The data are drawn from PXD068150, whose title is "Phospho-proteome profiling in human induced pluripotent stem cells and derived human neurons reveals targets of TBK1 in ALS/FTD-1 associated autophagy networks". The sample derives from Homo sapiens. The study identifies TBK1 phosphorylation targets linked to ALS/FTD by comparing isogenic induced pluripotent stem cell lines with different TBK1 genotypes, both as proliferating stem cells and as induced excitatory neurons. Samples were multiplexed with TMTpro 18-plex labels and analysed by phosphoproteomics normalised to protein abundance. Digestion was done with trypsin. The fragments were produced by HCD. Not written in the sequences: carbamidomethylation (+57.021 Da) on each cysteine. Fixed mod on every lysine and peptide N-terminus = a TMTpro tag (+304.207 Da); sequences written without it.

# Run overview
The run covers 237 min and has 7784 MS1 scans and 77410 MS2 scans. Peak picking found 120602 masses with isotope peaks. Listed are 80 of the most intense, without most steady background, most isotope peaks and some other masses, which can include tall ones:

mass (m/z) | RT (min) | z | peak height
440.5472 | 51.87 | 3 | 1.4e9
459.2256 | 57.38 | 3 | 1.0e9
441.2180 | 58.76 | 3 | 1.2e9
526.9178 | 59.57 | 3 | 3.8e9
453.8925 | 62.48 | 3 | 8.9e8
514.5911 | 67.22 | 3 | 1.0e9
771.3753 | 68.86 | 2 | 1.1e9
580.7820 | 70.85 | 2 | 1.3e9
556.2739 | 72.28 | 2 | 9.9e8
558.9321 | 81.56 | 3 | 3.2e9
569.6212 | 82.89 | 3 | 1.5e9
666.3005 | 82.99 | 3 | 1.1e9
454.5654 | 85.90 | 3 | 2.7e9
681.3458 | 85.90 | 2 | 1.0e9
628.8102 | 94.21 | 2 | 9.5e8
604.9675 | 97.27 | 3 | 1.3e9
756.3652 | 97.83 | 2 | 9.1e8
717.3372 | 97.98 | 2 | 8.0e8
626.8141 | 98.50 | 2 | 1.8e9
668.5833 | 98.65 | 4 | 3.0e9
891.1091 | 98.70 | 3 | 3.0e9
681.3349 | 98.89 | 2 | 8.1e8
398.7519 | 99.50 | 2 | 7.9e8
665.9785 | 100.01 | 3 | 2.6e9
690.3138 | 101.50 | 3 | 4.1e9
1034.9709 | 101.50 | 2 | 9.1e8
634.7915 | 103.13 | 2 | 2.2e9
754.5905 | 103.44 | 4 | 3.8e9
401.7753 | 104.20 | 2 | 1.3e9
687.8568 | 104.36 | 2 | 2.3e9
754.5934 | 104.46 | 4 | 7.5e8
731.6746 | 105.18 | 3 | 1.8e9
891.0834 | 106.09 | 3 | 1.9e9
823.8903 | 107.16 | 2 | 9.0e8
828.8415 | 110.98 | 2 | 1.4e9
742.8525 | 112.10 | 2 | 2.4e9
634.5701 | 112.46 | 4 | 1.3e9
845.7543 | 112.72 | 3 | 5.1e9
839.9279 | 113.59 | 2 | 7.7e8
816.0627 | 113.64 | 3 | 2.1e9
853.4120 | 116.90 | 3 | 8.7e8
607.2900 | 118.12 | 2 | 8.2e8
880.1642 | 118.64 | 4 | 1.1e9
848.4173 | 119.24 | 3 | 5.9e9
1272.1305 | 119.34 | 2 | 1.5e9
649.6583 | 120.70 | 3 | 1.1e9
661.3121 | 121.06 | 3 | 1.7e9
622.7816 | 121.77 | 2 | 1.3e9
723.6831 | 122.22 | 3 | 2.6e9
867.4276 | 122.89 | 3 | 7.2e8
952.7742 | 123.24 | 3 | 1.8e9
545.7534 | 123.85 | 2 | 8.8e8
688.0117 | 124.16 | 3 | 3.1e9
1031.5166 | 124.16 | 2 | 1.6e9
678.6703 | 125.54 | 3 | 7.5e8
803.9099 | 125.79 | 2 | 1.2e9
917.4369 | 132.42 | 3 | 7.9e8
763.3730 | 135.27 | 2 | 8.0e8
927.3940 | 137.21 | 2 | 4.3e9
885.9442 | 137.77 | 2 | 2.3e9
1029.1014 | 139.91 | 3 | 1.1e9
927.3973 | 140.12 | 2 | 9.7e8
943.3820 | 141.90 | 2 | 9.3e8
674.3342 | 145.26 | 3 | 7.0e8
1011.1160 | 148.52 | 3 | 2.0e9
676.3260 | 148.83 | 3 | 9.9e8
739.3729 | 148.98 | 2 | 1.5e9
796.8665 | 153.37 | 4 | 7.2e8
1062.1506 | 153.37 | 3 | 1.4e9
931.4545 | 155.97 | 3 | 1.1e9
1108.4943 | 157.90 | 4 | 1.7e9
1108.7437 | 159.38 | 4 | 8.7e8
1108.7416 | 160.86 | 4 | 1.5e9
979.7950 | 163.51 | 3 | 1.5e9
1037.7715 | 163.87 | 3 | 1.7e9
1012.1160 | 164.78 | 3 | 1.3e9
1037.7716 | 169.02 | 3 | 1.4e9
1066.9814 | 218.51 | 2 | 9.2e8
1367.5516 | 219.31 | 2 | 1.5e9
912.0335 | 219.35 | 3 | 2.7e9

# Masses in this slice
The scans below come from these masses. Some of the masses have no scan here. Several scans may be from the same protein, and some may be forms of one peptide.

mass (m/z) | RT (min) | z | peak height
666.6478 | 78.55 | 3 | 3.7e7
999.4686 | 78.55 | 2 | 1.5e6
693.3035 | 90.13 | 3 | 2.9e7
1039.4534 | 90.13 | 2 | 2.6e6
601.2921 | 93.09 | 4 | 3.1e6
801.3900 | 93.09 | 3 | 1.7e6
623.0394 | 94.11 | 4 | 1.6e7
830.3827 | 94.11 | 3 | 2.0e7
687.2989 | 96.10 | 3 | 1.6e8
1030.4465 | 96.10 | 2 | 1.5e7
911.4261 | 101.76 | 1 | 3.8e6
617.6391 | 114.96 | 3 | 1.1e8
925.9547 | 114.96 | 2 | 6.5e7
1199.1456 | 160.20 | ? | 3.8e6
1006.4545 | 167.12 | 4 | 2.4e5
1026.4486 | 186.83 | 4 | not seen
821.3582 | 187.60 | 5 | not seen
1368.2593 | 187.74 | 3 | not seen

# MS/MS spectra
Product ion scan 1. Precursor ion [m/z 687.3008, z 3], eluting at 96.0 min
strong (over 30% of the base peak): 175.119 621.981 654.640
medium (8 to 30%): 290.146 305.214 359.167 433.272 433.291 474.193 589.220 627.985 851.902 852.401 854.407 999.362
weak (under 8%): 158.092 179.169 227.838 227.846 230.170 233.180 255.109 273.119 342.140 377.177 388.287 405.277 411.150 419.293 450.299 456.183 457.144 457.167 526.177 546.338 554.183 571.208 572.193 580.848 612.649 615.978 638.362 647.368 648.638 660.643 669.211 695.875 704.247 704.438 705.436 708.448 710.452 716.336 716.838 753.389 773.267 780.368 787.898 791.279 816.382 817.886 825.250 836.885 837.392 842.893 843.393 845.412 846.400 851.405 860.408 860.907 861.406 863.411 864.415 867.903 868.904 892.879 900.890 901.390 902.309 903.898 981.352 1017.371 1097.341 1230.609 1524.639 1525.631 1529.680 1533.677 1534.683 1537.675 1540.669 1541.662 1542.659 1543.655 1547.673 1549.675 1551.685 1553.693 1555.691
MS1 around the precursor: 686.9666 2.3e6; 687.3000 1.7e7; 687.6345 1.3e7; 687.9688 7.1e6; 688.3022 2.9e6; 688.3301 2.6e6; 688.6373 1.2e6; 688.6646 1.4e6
Assignments:
* 175.119 = y1+
* 290.146 = y2+
* 457.144 = y3+
* 433.272 = b1+
* 433.291 = b2++
* 546.338 = b4++
* 158.092 = y1-NH3+
* 273.119 = y2-NH3+
* 359.167 = y3-H3PO4+
* 474.193 = y4-H3PO4+
* 589.220 = y5-H3PO4+
* 704.247 = y6-H3PO4+
* 1097.341 = y9-H3PO4+
* 580.848 = b5-H3PO4++
* 638.362 = b6-H3PO4++
* 695.875 = b7-H3PO4++
* 753.389 = b8-H3PO4++
* 836.885 = b9-H3PO4++
* 405.277 = a1+
* 654.640 = parent-H3PO4+++
* 305.214 = whole tag
* 837.392 = b9-H3PO4++ isotope
Proposed peptide: QKPES[Phospho]DDDS[Phospho]DR, probability 99%

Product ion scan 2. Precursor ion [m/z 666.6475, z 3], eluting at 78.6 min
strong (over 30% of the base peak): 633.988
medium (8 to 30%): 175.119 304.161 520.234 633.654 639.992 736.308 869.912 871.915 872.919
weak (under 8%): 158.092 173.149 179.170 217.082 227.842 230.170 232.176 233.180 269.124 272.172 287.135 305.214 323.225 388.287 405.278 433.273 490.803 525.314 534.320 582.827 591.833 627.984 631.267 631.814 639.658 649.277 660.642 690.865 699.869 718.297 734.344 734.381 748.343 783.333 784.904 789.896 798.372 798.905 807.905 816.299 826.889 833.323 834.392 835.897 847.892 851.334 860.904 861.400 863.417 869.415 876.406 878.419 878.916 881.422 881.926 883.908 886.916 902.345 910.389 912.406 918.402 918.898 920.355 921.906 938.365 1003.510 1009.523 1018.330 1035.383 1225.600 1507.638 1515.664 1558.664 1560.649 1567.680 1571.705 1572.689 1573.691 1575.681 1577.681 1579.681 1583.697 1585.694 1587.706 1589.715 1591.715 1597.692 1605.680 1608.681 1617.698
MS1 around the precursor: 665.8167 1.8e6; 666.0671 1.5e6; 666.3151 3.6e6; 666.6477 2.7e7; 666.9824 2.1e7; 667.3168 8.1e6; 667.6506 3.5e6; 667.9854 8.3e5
Assignments:
* 175.119 = y1+
* 304.161 = y2+
* 520.234 = y4+
* 649.277 = y5+
* 736.308 = y6+
* 851.334 = y7+
* 1018.330 = y8+
* 783.333 = y10++
* 433.273 = b1+
* 490.803 = b3++
* 631.814 = b5++
* 847.892 = b9++
* 912.406 = b10++
* 158.092 = y1-NH3+
* 287.135 = y2-NH3+
* 631.267 = y5-H2O+
* 718.297 = y6-H2O+
* 833.323 = y7-H2O+
* 920.355 = y8-H3PO4+
* 1035.383 = y9-H3PO4+
* 734.344 = y10-H3PO4++
* 525.314 = b4-H3PO4++
* 582.827 = b5-H3PO4++
* 690.865 = b7-H3PO4++
* 734.381 = b8-H3PO4++
* 798.905 = b9-H3PO4++
* 863.417 = b10-H3PO4++
* 405.278 = a1+
* 633.988 = parent-H3PO4+++
* 660.642 = parent-H2O+++
* 217.082 = internal SE
* 305.214 = whole tag
Proposed peptide: QKDS[Phospho]DSESEER, probability 99%

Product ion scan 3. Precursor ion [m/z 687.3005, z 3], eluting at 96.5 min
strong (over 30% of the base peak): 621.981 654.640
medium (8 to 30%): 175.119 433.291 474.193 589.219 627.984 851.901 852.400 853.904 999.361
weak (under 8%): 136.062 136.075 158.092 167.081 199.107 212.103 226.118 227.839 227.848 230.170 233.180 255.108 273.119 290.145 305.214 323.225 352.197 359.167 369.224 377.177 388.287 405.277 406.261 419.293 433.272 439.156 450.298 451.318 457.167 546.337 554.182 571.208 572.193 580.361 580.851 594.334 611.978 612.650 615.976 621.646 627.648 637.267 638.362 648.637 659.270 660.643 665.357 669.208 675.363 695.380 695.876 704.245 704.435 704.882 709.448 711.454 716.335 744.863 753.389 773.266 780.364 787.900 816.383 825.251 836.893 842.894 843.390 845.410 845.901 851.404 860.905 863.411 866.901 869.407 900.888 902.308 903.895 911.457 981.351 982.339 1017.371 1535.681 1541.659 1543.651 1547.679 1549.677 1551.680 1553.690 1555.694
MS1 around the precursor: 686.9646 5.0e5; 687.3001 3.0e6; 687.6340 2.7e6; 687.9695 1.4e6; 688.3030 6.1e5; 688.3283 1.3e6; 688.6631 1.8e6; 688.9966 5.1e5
The same precursor as scan 1. The peaks in common include scan 1's b1+, b2++, b4++, y1+ and y2+.
Assignments:
* 175.119 = y1+
* 290.145 = y2+
* 433.272 = b1+
* 433.291 = b2++
* 546.337 = b4++
* 744.863 = b7++
* 158.092 = y1-NH3+
* 273.119 = y2-NH3+
* 359.167 = y3-H3PO4+
* 474.193 = y4-H3PO4+
* 589.219 = y5-H3PO4+
* 704.245 = y6-H3PO4+
* 580.851 = b5-H3PO4++
* 638.362 = b6-H3PO4++
* 695.876 = b7-H3PO4++
* 753.389 = b8-H3PO4++
* 836.893 = b9-H3PO4++
* 405.277 = a1+
* 654.640 = parent-H3PO4+++
* 305.214 = whole tag
Proposed peptide: QKPES[Phospho]DDDS[Phospho]DR, probability 99%

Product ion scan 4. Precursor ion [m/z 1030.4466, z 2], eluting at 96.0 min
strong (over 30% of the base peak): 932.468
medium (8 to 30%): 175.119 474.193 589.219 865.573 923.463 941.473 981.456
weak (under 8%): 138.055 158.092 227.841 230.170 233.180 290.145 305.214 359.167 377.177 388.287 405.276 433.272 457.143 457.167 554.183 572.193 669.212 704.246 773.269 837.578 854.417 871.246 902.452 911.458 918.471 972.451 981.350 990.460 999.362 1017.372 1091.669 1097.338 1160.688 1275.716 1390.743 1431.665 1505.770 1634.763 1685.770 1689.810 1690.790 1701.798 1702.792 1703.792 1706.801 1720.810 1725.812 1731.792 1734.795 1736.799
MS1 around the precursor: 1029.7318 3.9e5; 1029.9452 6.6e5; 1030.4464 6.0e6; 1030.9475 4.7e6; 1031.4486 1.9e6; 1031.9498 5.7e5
The same neutral mass as scan 3, at another charge and at about the same time. The peaks in common include that scan's b1+, y1+ and y2+.
Assignments:
* 175.119 = y1+
* 290.145 = y2+
* 457.143 = y3+
* 433.272 = b1+
* 865.573 = b2+
* 1091.669 = b4+
* 158.092 = y1-NH3+
* 359.167 = y3-H3PO4+
* 474.193 = y4-H3PO4+
* 589.219 = y5-H3PO4+
* 704.246 = y6-H3PO4+
* 871.246 = y7-H3PO4+
* 1097.338 = y9-H3PO4+
* 1160.688 = b5-H3PO4+
* 1275.716 = b6-H3PO4+
* 1390.743 = b7-H3PO4+
* 1505.770 = b8-H3PO4+
* 405.276 = a1+
* 837.578 = a2+
* 981.456 = parent-H3PO4++
* 305.214 = whole tag
Proposed peptide: QKPES[Phospho]DDDS[Phospho]DR, probability 99%

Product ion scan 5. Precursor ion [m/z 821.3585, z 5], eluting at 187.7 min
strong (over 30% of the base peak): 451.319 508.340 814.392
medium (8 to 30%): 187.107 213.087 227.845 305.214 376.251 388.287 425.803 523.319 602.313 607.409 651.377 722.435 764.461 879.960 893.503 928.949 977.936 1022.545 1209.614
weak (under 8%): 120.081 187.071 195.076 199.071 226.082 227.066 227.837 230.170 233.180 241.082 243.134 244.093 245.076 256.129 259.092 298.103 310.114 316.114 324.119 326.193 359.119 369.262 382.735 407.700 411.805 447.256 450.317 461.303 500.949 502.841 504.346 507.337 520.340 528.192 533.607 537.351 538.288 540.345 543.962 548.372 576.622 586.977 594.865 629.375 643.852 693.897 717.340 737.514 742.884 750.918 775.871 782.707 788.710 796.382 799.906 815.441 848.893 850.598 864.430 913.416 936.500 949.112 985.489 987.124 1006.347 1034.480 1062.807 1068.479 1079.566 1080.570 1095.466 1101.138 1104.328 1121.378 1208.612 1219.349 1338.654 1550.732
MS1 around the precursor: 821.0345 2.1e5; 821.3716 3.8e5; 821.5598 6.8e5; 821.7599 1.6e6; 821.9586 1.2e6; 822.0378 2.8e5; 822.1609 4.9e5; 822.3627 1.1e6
Assignments:
* 451.319 = y1+
* 508.340 = y2+
* 607.409 = y3+
* 722.435 = y4+
* 737.514 = b1+
* 369.262 = b1++
* 850.598 = b2+
* 425.803 = b2++
* 502.841 = b4++
* 643.852 = b6++
* 848.893 = b9++
* 913.416 = b10++
* 977.936 = b11++
* 1034.480 = b12++
* 537.351 = b5-H3PO4++
* 594.865 = b6-H3PO4++
* 742.884 = b8-H3PO4++
* 799.906 = b9-H3PO4++
* 864.430 = b10-H3PO4++
* 928.949 = b11-H3PO4++
* 985.489 = b12-H3PO4++
* 359.119 = internal NED
* 305.214 = whole tag
Proposed peptide: KLPGS[Phospho]DS[Phospho]ENEELLNGHAS[Phospho]DS[Phospho]ENEDVGK, probability 98%

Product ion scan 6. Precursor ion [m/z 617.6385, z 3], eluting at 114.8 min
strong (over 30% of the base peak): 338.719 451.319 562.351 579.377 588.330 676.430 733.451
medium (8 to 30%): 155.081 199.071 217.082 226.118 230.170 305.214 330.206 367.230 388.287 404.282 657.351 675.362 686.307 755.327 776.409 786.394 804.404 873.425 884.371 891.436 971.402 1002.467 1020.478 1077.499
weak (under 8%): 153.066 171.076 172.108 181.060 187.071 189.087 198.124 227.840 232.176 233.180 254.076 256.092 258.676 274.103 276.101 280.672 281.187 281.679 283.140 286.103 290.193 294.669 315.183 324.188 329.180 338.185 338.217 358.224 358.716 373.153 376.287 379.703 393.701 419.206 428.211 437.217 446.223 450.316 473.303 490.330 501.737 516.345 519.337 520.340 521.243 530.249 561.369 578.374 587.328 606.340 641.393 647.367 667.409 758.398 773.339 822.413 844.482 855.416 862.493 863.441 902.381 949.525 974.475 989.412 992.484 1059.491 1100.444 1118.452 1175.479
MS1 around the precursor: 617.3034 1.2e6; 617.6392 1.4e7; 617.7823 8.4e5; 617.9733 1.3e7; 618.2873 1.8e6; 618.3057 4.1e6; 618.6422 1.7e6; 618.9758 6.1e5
Assignments:
* 451.319 = y1+
* 579.377 = y2+
* 290.193 = y2++
* 676.430 = y3+
* 338.719 = y3++
* 733.451 = y4+
* 367.230 = y4++
* 862.493 = y5+
* 949.525 = y6+
* 404.282 = b1+
* 686.307 = b3+
* 773.339 = b4+
* 902.381 = b5+
* 989.412 = b6+
* 1118.452 = b7+
* 1175.479 = b8+
* 561.369 = y2-H2O+
* 562.351 = y2-NH3+
* 281.679 = y2-NH3++
* 330.206 = y3-NH3++
* 358.716 = y4-NH3++
* 844.482 = y5-H2O+
* 473.303 = b2-H3PO4+
* 588.330 = b3-H3PO4+
* 675.362 = b4-H3PO4+
* 755.327 = b4-H2O+
* 804.404 = b5-H3PO4+
* 884.371 = b5-H2O+
* 891.436 = b6-H3PO4+
* 971.402 = b6-H2O+
* 1020.478 = b7-H3PO4+
* 1100.444 = b7-H2O+
* 1077.499 = b8-H3PO4+
* 376.287 = a1+
* 155.081 = internal GP
* 187.071 = internal EG
* 189.087 = internal SE-CO
* 198.124 = internal PQ-CO
* 199.071 = internal SE-H2O
* 217.082 = internal SE
* 226.118 = internal PQ
* 256.092 = internal SEG-H2O
* 274.103 = internal SEG
* 283.140 = internal GPQ
* 305.214 = whole tag
Proposed peptide: VS[Phospho]DSESEGPQK, probability 99%

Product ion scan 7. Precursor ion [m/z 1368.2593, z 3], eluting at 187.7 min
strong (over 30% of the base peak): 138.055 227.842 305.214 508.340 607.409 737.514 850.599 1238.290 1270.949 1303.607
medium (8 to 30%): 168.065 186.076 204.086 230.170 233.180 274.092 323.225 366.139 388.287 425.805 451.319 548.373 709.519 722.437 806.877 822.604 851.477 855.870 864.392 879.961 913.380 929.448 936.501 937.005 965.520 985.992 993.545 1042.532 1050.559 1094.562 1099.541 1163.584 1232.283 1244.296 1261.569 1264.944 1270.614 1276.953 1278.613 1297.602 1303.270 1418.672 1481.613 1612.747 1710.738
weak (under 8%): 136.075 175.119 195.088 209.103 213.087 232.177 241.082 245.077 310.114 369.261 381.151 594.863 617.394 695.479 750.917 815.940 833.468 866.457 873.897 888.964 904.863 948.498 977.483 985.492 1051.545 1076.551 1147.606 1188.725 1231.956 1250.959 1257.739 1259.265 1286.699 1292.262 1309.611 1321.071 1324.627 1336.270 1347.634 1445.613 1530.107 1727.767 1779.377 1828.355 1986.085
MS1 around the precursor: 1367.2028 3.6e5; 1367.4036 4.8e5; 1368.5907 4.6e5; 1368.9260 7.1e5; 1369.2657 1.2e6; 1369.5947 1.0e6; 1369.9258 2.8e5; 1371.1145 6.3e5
Same neutral mass as scan 5, at another charge and at about the same time. The peaks in common include that scan's b1+, b1++, b2+, b2++, y1+, y2+, y3+ and y4+.
Assignments:
* 451.319 = y1+
* 508.340 = y2+
* 607.409 = y3+
* 722.437 = y4+
* 851.477 = y5+
* 965.520 = y6+
* 1094.562 = y7+
* 1261.569 = y8+
* 904.863 = y13++
* 737.514 = b1+
* 369.261 = b1++
* 850.599 = b2+
* 425.805 = b2++
* 1286.699 = b6+
* 833.468 = y5-H2O+
* 948.498 = y6-NH3+
* 1076.551 = y7-H2O+
* 1163.584 = y8-H3PO4+
* 1278.613 = y9-H3PO4+
* 1445.613 = y10-H3PO4+
* 1710.738 = y13-H3PO4+
* 855.870 = y13-H3PO4++
* 1188.725 = b6-H3PO4+
* 594.863 = b6-H3PO4++
* 985.492 = b12-H3PO4++
* 709.519 = a1+
* 822.604 = a2+
* 305.214 = whole tag
* 985.992 = b12-H3PO4++ isotope
Proposed peptide: KLPGS[Phospho]DS[Phospho]ENEELLNGHAS[Phospho]DS[Phospho]ENEDVGK, probability 95%

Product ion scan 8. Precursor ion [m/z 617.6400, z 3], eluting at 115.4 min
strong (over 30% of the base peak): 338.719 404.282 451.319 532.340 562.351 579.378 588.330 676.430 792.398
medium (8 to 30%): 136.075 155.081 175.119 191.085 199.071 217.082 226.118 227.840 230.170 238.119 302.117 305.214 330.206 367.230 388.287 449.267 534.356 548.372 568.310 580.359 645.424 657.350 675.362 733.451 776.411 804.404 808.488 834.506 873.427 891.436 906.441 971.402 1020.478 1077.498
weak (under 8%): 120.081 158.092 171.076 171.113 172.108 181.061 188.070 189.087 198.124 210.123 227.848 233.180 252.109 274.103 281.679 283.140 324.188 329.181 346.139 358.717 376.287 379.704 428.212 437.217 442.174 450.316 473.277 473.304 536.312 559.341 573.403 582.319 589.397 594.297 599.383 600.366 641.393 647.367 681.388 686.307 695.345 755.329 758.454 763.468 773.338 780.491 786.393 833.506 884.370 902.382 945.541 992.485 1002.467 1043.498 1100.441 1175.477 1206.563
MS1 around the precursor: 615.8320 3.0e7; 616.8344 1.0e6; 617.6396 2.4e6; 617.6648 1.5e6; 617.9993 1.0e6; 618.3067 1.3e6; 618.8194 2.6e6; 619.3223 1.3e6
The same precursor as scan 6. The peaks in common include that scan's b5+, b8+, y1+, y2+, y3+, y3++, y4+ and y4++.
Assignments:
* 451.319 = y1+
* 579.378 = y2+
* 676.430 = y3+
* 338.719 = y3++
* 733.451 = y4+
* 367.230 = y4++
* 404.282 = b1+
* 686.307 = b3+
* 773.338 = b4+
* 902.382 = b5+
* 1175.477 = b8+
* 562.351 = y2-NH3+
* 281.679 = y2-NH3++
* 330.206 = y3-NH3++
* 358.717 = y4-NH3++
* 473.304 = b2-H3PO4+
* 588.330 = b3-H3PO4+
* 675.362 = b4-H3PO4+
* 755.329 = b4-H2O+
* 804.404 = b5-H3PO4+
* 884.370 = b5-H2O+
* 891.436 = b6-H3PO4+
* 971.402 = b6-H2O+
* 1020.478 = b7-H3PO4+
* 1100.441 = b7-H2O+
* 1077.498 = b8-H3PO4+
* 376.287 = a1+
* 155.081 = internal GP
* 189.087 = internal SE-CO
* 198.124 = internal PQ-CO
* 199.071 = internal SE-H2O
* 217.082 = internal SE
* 226.118 = internal PQ
* 274.103 = internal SEG
* 283.140 = internal GPQ
* 305.214 = whole tag
Proposed peptide: VS[Phospho]DSESEGPQK, probability 99%

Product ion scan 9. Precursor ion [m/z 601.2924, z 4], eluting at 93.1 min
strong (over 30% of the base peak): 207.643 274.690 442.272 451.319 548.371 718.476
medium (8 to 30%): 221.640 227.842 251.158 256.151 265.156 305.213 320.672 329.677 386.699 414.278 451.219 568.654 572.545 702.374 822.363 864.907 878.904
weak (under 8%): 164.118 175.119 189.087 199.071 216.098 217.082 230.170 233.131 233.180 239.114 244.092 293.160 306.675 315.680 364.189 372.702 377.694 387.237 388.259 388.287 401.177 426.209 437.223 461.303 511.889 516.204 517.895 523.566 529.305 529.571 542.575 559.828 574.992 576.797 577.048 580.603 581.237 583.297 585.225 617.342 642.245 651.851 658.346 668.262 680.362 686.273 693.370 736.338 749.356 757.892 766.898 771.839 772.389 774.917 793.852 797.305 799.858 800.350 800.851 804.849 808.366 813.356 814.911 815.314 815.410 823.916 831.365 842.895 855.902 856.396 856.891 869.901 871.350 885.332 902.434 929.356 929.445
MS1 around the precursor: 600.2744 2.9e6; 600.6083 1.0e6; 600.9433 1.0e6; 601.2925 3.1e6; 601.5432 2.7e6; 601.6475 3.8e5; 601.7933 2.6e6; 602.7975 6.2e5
Assignments:
* 451.319 = y1+
* 548.371 = y2+
* 274.690 = y2++
* 718.476 = y4+
* 559.828 = y7++
* 617.342 = y8++
* 442.272 = b1+
* 221.640 = b1++
* 529.305 = b2+
* 265.156 = b2++
* 658.346 = b3+
* 329.677 = b3++
* 772.389 = b4+
* 386.699 = b4++
* 451.219 = b5++
* 871.350 = b12++
* 581.237 = b12+++
* 651.851 = y9-H3PO4++
* 702.374 = y10-H3PO4++
* 766.898 = y11-H3PO4++
* 823.916 = y12-H3PO4++
* 256.151 = b2-H2O++
* 320.672 = b3-H2O++
* 377.694 = b4-H2O++
* 736.338 = b10-H3PO4++
* 793.852 = b11-H3PO4++
* 822.363 = b12-H3PO4++
* 878.904 = b13-H3PO4++
* 414.278 = a1+
* 576.797 = parent-H3PO4++++
* 189.087 = internal SE-CO
* 199.071 = internal SE-H2O
* 216.098 = internal EN-CO
* 217.082 = internal SE
* 244.092 = internal EN
* 401.177 = internal DRE
* 516.204 = internal DRED
* 305.213 = whole tag
* 577.048 = parent-H3PO4++++ isotope
Proposed peptide: HSENETS[Phospho]DREDGLPK, probability 85%; HSENET[Phospho]SDREDGLPK, probability 10%
Localization is not certain.

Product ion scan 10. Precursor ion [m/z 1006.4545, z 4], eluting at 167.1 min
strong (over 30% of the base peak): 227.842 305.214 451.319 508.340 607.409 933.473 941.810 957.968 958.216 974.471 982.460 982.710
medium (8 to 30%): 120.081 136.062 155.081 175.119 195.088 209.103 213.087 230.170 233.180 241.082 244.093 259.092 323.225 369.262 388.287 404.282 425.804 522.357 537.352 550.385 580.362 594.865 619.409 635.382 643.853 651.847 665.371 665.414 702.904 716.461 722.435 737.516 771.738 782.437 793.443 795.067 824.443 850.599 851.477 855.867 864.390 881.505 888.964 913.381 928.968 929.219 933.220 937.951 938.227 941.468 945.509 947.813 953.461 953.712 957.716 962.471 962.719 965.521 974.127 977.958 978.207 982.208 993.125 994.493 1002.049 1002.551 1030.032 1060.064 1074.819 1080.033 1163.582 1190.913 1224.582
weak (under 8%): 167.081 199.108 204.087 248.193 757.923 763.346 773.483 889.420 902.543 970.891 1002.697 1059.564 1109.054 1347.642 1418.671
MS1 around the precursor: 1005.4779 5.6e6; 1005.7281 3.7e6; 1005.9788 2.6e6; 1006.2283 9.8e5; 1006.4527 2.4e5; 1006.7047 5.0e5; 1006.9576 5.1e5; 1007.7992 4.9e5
Compared with scan 7, this peptide measures about 79.97 Da lighter. Recurring here: that scan's b2+, b2++, y1+, y2+, y3+, y4+, y5+ and y6+.
Assignments:
* 451.319 = y1+
* 508.340 = y2+
* 607.409 = y3+
* 722.435 = y4+
* 851.477 = y5+
* 965.521 = y6+
* 737.516 = b1+
* 369.262 = b1++
* 850.599 = b2+
* 425.804 = b2++
* 643.853 = b6++
* 937.951 = b11++
* 994.493 = b12++
* 1163.582 = y8-H3PO4+
* 855.867 = y13-H3PO4++
* 537.352 = b5-H3PO4++
* 594.865 = b6-H3PO4++
* 702.904 = b8-H3PO4++
* 824.443 = b10-H3PO4++
* 888.964 = b11-H3PO4++
* 945.509 = b12-H3PO4++
* 1002.049 = b13-H3PO4++
* 305.214 = whole tag
* 1002.551 = b13-H3PO4++ isotope
Proposed peptide: KLPGS[Phospho]DSENEELLNGHAS[Phospho]DS[Phospho]ENEDVGK, probability 95%

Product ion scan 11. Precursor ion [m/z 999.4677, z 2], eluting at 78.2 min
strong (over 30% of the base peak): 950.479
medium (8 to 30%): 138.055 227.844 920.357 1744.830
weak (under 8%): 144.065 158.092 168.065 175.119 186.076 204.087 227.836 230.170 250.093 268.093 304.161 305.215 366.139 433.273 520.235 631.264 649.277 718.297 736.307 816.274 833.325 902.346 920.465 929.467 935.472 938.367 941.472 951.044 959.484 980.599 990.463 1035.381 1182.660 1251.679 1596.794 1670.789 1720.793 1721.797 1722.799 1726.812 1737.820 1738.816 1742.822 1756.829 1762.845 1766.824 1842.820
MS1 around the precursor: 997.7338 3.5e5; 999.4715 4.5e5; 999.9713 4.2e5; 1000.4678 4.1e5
The same neutral mass as scan 2, at another charge and at about the same time. A modification may sit on another residue here, which would move the fragments between the two sites. The peaks in common include that scan's b1+, y1+, y2+, y4+ and y5+.
Assignments:
* 175.119 = y1+
* 304.161 = y2+
* 520.235 = y4+
* 649.277 = y5+
* 816.274 = y6+
* 433.273 = b1+
* 980.599 = b3+
* 1182.660 = b5+
* 158.092 = y1-NH3+
* 631.264 = y5-H2O+
* 718.297 = y6-H3PO4+
* 833.325 = y7-H3PO4+
* 920.357 = y8-H3PO4+
* 1035.381 = y9-H3PO4+
* 1251.679 = b6-H3PO4+
* 1596.794 = b9-H3PO4+
* 950.479 = parent-H3PO4++
* 990.463 = parent-H2O++
* 305.215 = whole tag
Proposed peptide: QKDSDS[Phospho]ESEER, probability 99%

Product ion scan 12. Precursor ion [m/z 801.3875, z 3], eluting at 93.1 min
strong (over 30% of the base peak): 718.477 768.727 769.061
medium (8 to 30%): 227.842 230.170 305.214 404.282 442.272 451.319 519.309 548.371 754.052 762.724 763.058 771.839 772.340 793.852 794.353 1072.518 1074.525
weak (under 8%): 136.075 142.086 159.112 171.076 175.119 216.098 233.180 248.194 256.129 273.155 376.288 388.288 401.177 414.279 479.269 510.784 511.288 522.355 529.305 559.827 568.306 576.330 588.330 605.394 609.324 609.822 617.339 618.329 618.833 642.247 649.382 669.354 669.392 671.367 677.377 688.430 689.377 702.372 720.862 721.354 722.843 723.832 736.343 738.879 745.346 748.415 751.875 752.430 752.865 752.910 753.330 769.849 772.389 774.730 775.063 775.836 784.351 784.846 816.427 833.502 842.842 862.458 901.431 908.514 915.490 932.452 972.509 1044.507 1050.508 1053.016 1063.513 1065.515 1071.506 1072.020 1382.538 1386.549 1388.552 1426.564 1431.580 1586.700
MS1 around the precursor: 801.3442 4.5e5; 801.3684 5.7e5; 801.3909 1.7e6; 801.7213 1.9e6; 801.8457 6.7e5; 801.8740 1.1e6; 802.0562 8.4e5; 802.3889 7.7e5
Same neutral mass as scan 9, in a different charge state and at about the same time. The peaks in common include scan 9's b1+, b2+, b4+, y1+, y2+, y4+, y7++ and y8++.
Assignments:
* 451.319 = y1+
* 548.371 = y2+
* 718.477 = y4+
* 833.502 = y5+
* 559.827 = y7++
* 617.339 = y8++
* 442.272 = b1+
* 529.305 = b2+
* 772.389 = b4+
* 901.431 = b5+
* 842.842 = b11++
* 702.372 = y10-H3PO4++
* 1071.506 = b7-H3PO4+
* 736.343 = b10-H3PO4++
* 1586.700 = b11-H3PO4+
* 793.852 = b11-H3PO4++
* 414.279 = a1+
* 768.727 = parent-H3PO4+++
* 401.177 = internal DRE
* 305.214 = whole tag
* 769.061 = parent-H3PO4+++ isotope
* 794.353 = b11-H3PO4++ isotope
Proposed peptide: HSENETS[Phospho]DREDGLPK, probability 65%; HSENET[Phospho]SDREDGLPK, probability 30%
Localization is not certain.

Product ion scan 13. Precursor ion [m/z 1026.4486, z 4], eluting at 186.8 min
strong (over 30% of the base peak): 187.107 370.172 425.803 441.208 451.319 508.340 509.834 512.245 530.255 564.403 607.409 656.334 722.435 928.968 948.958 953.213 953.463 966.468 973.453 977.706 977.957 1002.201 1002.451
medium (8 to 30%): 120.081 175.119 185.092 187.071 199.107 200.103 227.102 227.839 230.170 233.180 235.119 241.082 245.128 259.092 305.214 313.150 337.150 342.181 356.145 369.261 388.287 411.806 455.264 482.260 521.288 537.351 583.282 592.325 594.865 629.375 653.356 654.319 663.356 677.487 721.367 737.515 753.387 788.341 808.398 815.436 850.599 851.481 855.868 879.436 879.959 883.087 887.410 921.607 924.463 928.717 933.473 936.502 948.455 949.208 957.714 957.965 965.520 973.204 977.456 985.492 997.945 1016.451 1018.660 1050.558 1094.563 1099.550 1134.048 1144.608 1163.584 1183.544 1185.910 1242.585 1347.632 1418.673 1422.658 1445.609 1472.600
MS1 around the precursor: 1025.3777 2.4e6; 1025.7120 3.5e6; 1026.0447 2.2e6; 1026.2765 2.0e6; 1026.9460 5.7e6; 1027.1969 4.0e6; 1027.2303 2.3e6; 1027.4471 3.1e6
The same neutral mass as scan 5, in a different charge state. The peaks in common include that scan's b1+, b1++, b2+, b2++, y1+, y2+, y3+ and y4+.
Assignments:
* 451.319 = y1+
* 508.340 = y2+
* 607.409 = y3+
* 722.435 = y4+
* 851.481 = y5+
* 965.520 = y6+
* 1094.563 = y7+
* 737.515 = b1+
* 369.261 = b1++
* 850.599 = b2+
* 425.803 = b2++
* 1163.584 = y8-H3PO4+
* 1445.609 = y10-H3PO4+
* 855.868 = y13-H3PO4++
* 537.351 = b5-H3PO4++
* 594.865 = b6-H3PO4++
* 985.492 = b12-H3PO4++
* 305.214 = whole tag
Proposed peptide: KLPGS[Phospho]DS[Phospho]ENEELLNGHAS[Phospho]DS[Phospho]ENEDVGK, probability 98%

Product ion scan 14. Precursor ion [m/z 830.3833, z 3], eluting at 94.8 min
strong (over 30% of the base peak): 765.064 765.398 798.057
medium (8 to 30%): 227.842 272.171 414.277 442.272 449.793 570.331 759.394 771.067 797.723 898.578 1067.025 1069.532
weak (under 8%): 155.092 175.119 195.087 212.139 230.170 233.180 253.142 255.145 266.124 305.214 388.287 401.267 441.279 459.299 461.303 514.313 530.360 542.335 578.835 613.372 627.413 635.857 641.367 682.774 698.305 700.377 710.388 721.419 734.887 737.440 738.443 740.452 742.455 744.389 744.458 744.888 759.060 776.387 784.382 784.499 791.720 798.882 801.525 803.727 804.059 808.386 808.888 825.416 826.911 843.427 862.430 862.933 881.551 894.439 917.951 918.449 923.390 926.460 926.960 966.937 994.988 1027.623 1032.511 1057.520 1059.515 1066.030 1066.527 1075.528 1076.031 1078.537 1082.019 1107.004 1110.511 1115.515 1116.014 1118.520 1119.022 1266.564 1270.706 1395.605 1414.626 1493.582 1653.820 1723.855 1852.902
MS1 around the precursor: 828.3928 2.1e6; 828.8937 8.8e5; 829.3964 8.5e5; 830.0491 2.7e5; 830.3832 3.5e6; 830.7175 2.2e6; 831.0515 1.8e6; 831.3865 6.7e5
Assignments:
* 175.119 = y1+
* 272.171 = y2+
* 801.525 = y4+
* 401.267 = y4++
* 898.578 = y5+
* 449.793 = y5++
* 1027.623 = y6+
* 514.313 = y6++
* 578.835 = y7++
* 1270.706 = y8+
* 635.857 = y8++
* 700.377 = y9++
* 442.272 = b1+
* 570.331 = b2+
* 641.367 = b3+
* 923.390 = b5+
* 255.145 = y2-NH3+
* 784.499 = y4-NH3+
* 881.551 = y5-NH3+
* 441.279 = y5-NH3++
* 734.887 = y10-H3PO4++
* 710.388 = b4-H3PO4+
* 825.416 = b5-H3PO4+
* 682.774 = b9-H3PO4++
* 1493.582 = b10-H3PO4+
* 414.277 = a1+
* 542.335 = a2+
* 613.372 = a3+
* 797.723 = parent-H3PO4+++
* 627.413 = internal PPK
* 305.214 = whole tag
* 798.057 = parent-H3PO4+++ isotope
Proposed peptide: HQAS[Phospho]DS[Phospho]ENEEPPKPR, probability 99%

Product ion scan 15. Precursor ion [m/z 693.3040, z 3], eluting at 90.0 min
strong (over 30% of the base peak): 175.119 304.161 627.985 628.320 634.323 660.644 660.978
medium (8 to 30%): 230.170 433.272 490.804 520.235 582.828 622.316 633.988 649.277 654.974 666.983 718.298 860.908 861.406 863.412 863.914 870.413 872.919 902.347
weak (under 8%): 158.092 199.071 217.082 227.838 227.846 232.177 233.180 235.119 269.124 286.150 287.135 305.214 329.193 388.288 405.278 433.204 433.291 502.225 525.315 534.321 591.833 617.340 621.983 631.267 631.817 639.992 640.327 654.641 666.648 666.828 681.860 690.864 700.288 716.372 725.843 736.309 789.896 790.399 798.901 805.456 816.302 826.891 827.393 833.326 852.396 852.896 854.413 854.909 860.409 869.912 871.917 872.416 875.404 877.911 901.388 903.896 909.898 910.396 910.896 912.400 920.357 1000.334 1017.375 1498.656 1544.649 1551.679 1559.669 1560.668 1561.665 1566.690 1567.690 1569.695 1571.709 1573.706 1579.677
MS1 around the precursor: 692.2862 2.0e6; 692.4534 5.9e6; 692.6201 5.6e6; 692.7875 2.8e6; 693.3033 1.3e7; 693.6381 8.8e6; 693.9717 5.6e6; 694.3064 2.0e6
Against scan 11, this peptide measures about 79.97 Da heavier. The peaks in common include that scan's b1+, y1+, y2+, y4+ and y5+.
Assignments:
* 175.119 = y1+
* 304.161 = y2+
* 433.204 = y3+
* 520.235 = y4+
* 649.277 = y5+
* 433.272 = b1+
* 433.291 = b2++
* 490.804 = b3++
* 631.817 = b5++
* 158.092 = y1-NH3+
* 286.150 = y2-H2O+
* 287.135 = y2-NH3+
* 502.225 = y4-H2O+
* 631.267 = y5-H2O+
* 718.298 = y6-H3PO4+
* 833.326 = y7-H3PO4+
* 525.315 = b4-H3PO4++
* 582.828 = b5-H3PO4++
* 405.278 = a1+
* 660.644 = parent-H3PO4+++
* 305.214 = whole tag
* 660.978 = parent-H3PO4+++ isotope
Proposed peptide: QKDS[Phospho]DS[Phospho]ESEER, probability 99%

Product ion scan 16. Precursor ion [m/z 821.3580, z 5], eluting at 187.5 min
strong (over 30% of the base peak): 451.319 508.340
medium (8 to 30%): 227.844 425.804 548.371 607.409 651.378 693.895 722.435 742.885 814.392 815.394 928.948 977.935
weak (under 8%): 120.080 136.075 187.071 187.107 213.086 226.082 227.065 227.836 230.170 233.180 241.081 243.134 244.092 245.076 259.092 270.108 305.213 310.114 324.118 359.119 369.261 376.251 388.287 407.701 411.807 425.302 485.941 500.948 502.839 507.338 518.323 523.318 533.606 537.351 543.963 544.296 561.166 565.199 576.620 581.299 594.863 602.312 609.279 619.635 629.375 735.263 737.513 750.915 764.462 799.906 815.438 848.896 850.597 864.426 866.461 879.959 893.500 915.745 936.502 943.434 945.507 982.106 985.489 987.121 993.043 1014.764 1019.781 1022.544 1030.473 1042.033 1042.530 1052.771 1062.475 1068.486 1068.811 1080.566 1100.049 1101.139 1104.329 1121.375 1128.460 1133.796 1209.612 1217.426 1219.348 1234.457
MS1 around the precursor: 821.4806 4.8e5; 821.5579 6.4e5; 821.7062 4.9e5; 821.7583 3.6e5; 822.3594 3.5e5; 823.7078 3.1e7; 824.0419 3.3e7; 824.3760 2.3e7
Same neutral mass as scan 7, in a different charge state and at about the same time. Shared peaks include that scan's b1+, b1++, b2+, b2++, y1+, y2+, y3+ and y4+.
Assignments:
* 451.319 = y1+
* 508.340 = y2+
* 607.409 = y3+
* 722.435 = y4+
* 737.513 = b1+
* 369.261 = b1++
* 850.597 = b2+
* 425.804 = b2++
* 502.839 = b4++
* 848.896 = b9++
* 977.935 = b11++
* 537.351 = b5-H3PO4++
* 594.863 = b6-H3PO4++
* 742.885 = b8-H3PO4++
* 799.906 = b9-H3PO4++
* 864.426 = b10-H3PO4++
* 928.948 = b11-H3PO4++
* 985.489 = b12-H3PO4++
* 1042.033 = b13-H3PO4++
* 226.082 = internal EN-H2O
* 227.065 = internal ED-H2O
* 241.081 = internal EE-H2O
* 243.134 = internal EL
* 244.092 = internal EN
* 245.076 = internal ED
* 259.092 = internal EE
* 359.119 = internal NED
* 305.213 = whole tag
* 1042.530 = b13-H3PO4++ isotope
Proposed peptide: KLPGS[Phospho]DS[Phospho]ENEELLNGHAS[Phospho]DS[Phospho]ENEDVGK, probability 98%

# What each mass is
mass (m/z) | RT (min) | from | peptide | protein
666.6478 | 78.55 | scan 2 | QKDS[Phospho]DSESEER | IWS1
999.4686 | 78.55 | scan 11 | QKDSDS[Phospho]ESEER | IWS1
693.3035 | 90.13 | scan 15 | QKDS[Phospho]DS[Phospho]ESEER | IWS1
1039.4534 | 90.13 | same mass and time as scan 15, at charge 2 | QKDS[Phospho]DS[Phospho]ESEER | IWS1
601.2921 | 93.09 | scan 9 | HSENETS[Phospho]DREDGLPK (site uncertain) | IWS1
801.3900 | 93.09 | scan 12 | HSENETS[Phospho]DREDGLPK (site uncertain) | IWS1
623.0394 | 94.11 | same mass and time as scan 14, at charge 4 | HQAS[Phospho]DS[Phospho]ENEEPPKPR | IWS1
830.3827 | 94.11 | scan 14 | HQAS[Phospho]DS[Phospho]ENEEPPKPR | IWS1
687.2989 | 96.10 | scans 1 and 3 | QKPES[Phospho]DDDS[Phospho]DR | IWS1
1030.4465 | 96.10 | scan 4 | QKPES[Phospho]DDDS[Phospho]DR | IWS1
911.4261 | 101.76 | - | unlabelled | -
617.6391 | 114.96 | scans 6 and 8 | VS[Phospho]DSESEGPQK | IWS1
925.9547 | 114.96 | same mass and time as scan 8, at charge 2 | VS[Phospho]DSESEGPQK | IWS1
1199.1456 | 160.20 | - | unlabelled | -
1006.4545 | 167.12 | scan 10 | KLPGS[Phospho]DSENEELLNGHAS[Phospho]DS[Phospho]ENEDVGK | IWS1
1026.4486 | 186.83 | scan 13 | KLPGS[Phospho]DS[Phospho]ENEELLNGHAS[Phospho]DS[Phospho]ENEDVGK | IWS1
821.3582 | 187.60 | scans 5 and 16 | KLPGS[Phospho]DS[Phospho]ENEELLNGHAS[Phospho]DS[Phospho]ENEDVGK | IWS1
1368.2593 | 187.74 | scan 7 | KLPGS[Phospho]DS[Phospho]ENEELLNGHAS[Phospho]DS[Phospho]ENEDVGK | IWS1

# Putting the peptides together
- Scans 1, 2, 3, 4, 5, 6, 7, 8, 9, 10, 11, 12, 13, 14, 15 and 16: 6 peptides of Protein IWS1 homolog (IWS1, Q96ST2). These scans cover residues 48-62, 90-100, 127-153, 193-207, 299-309 and 325-335 of its 819 residues.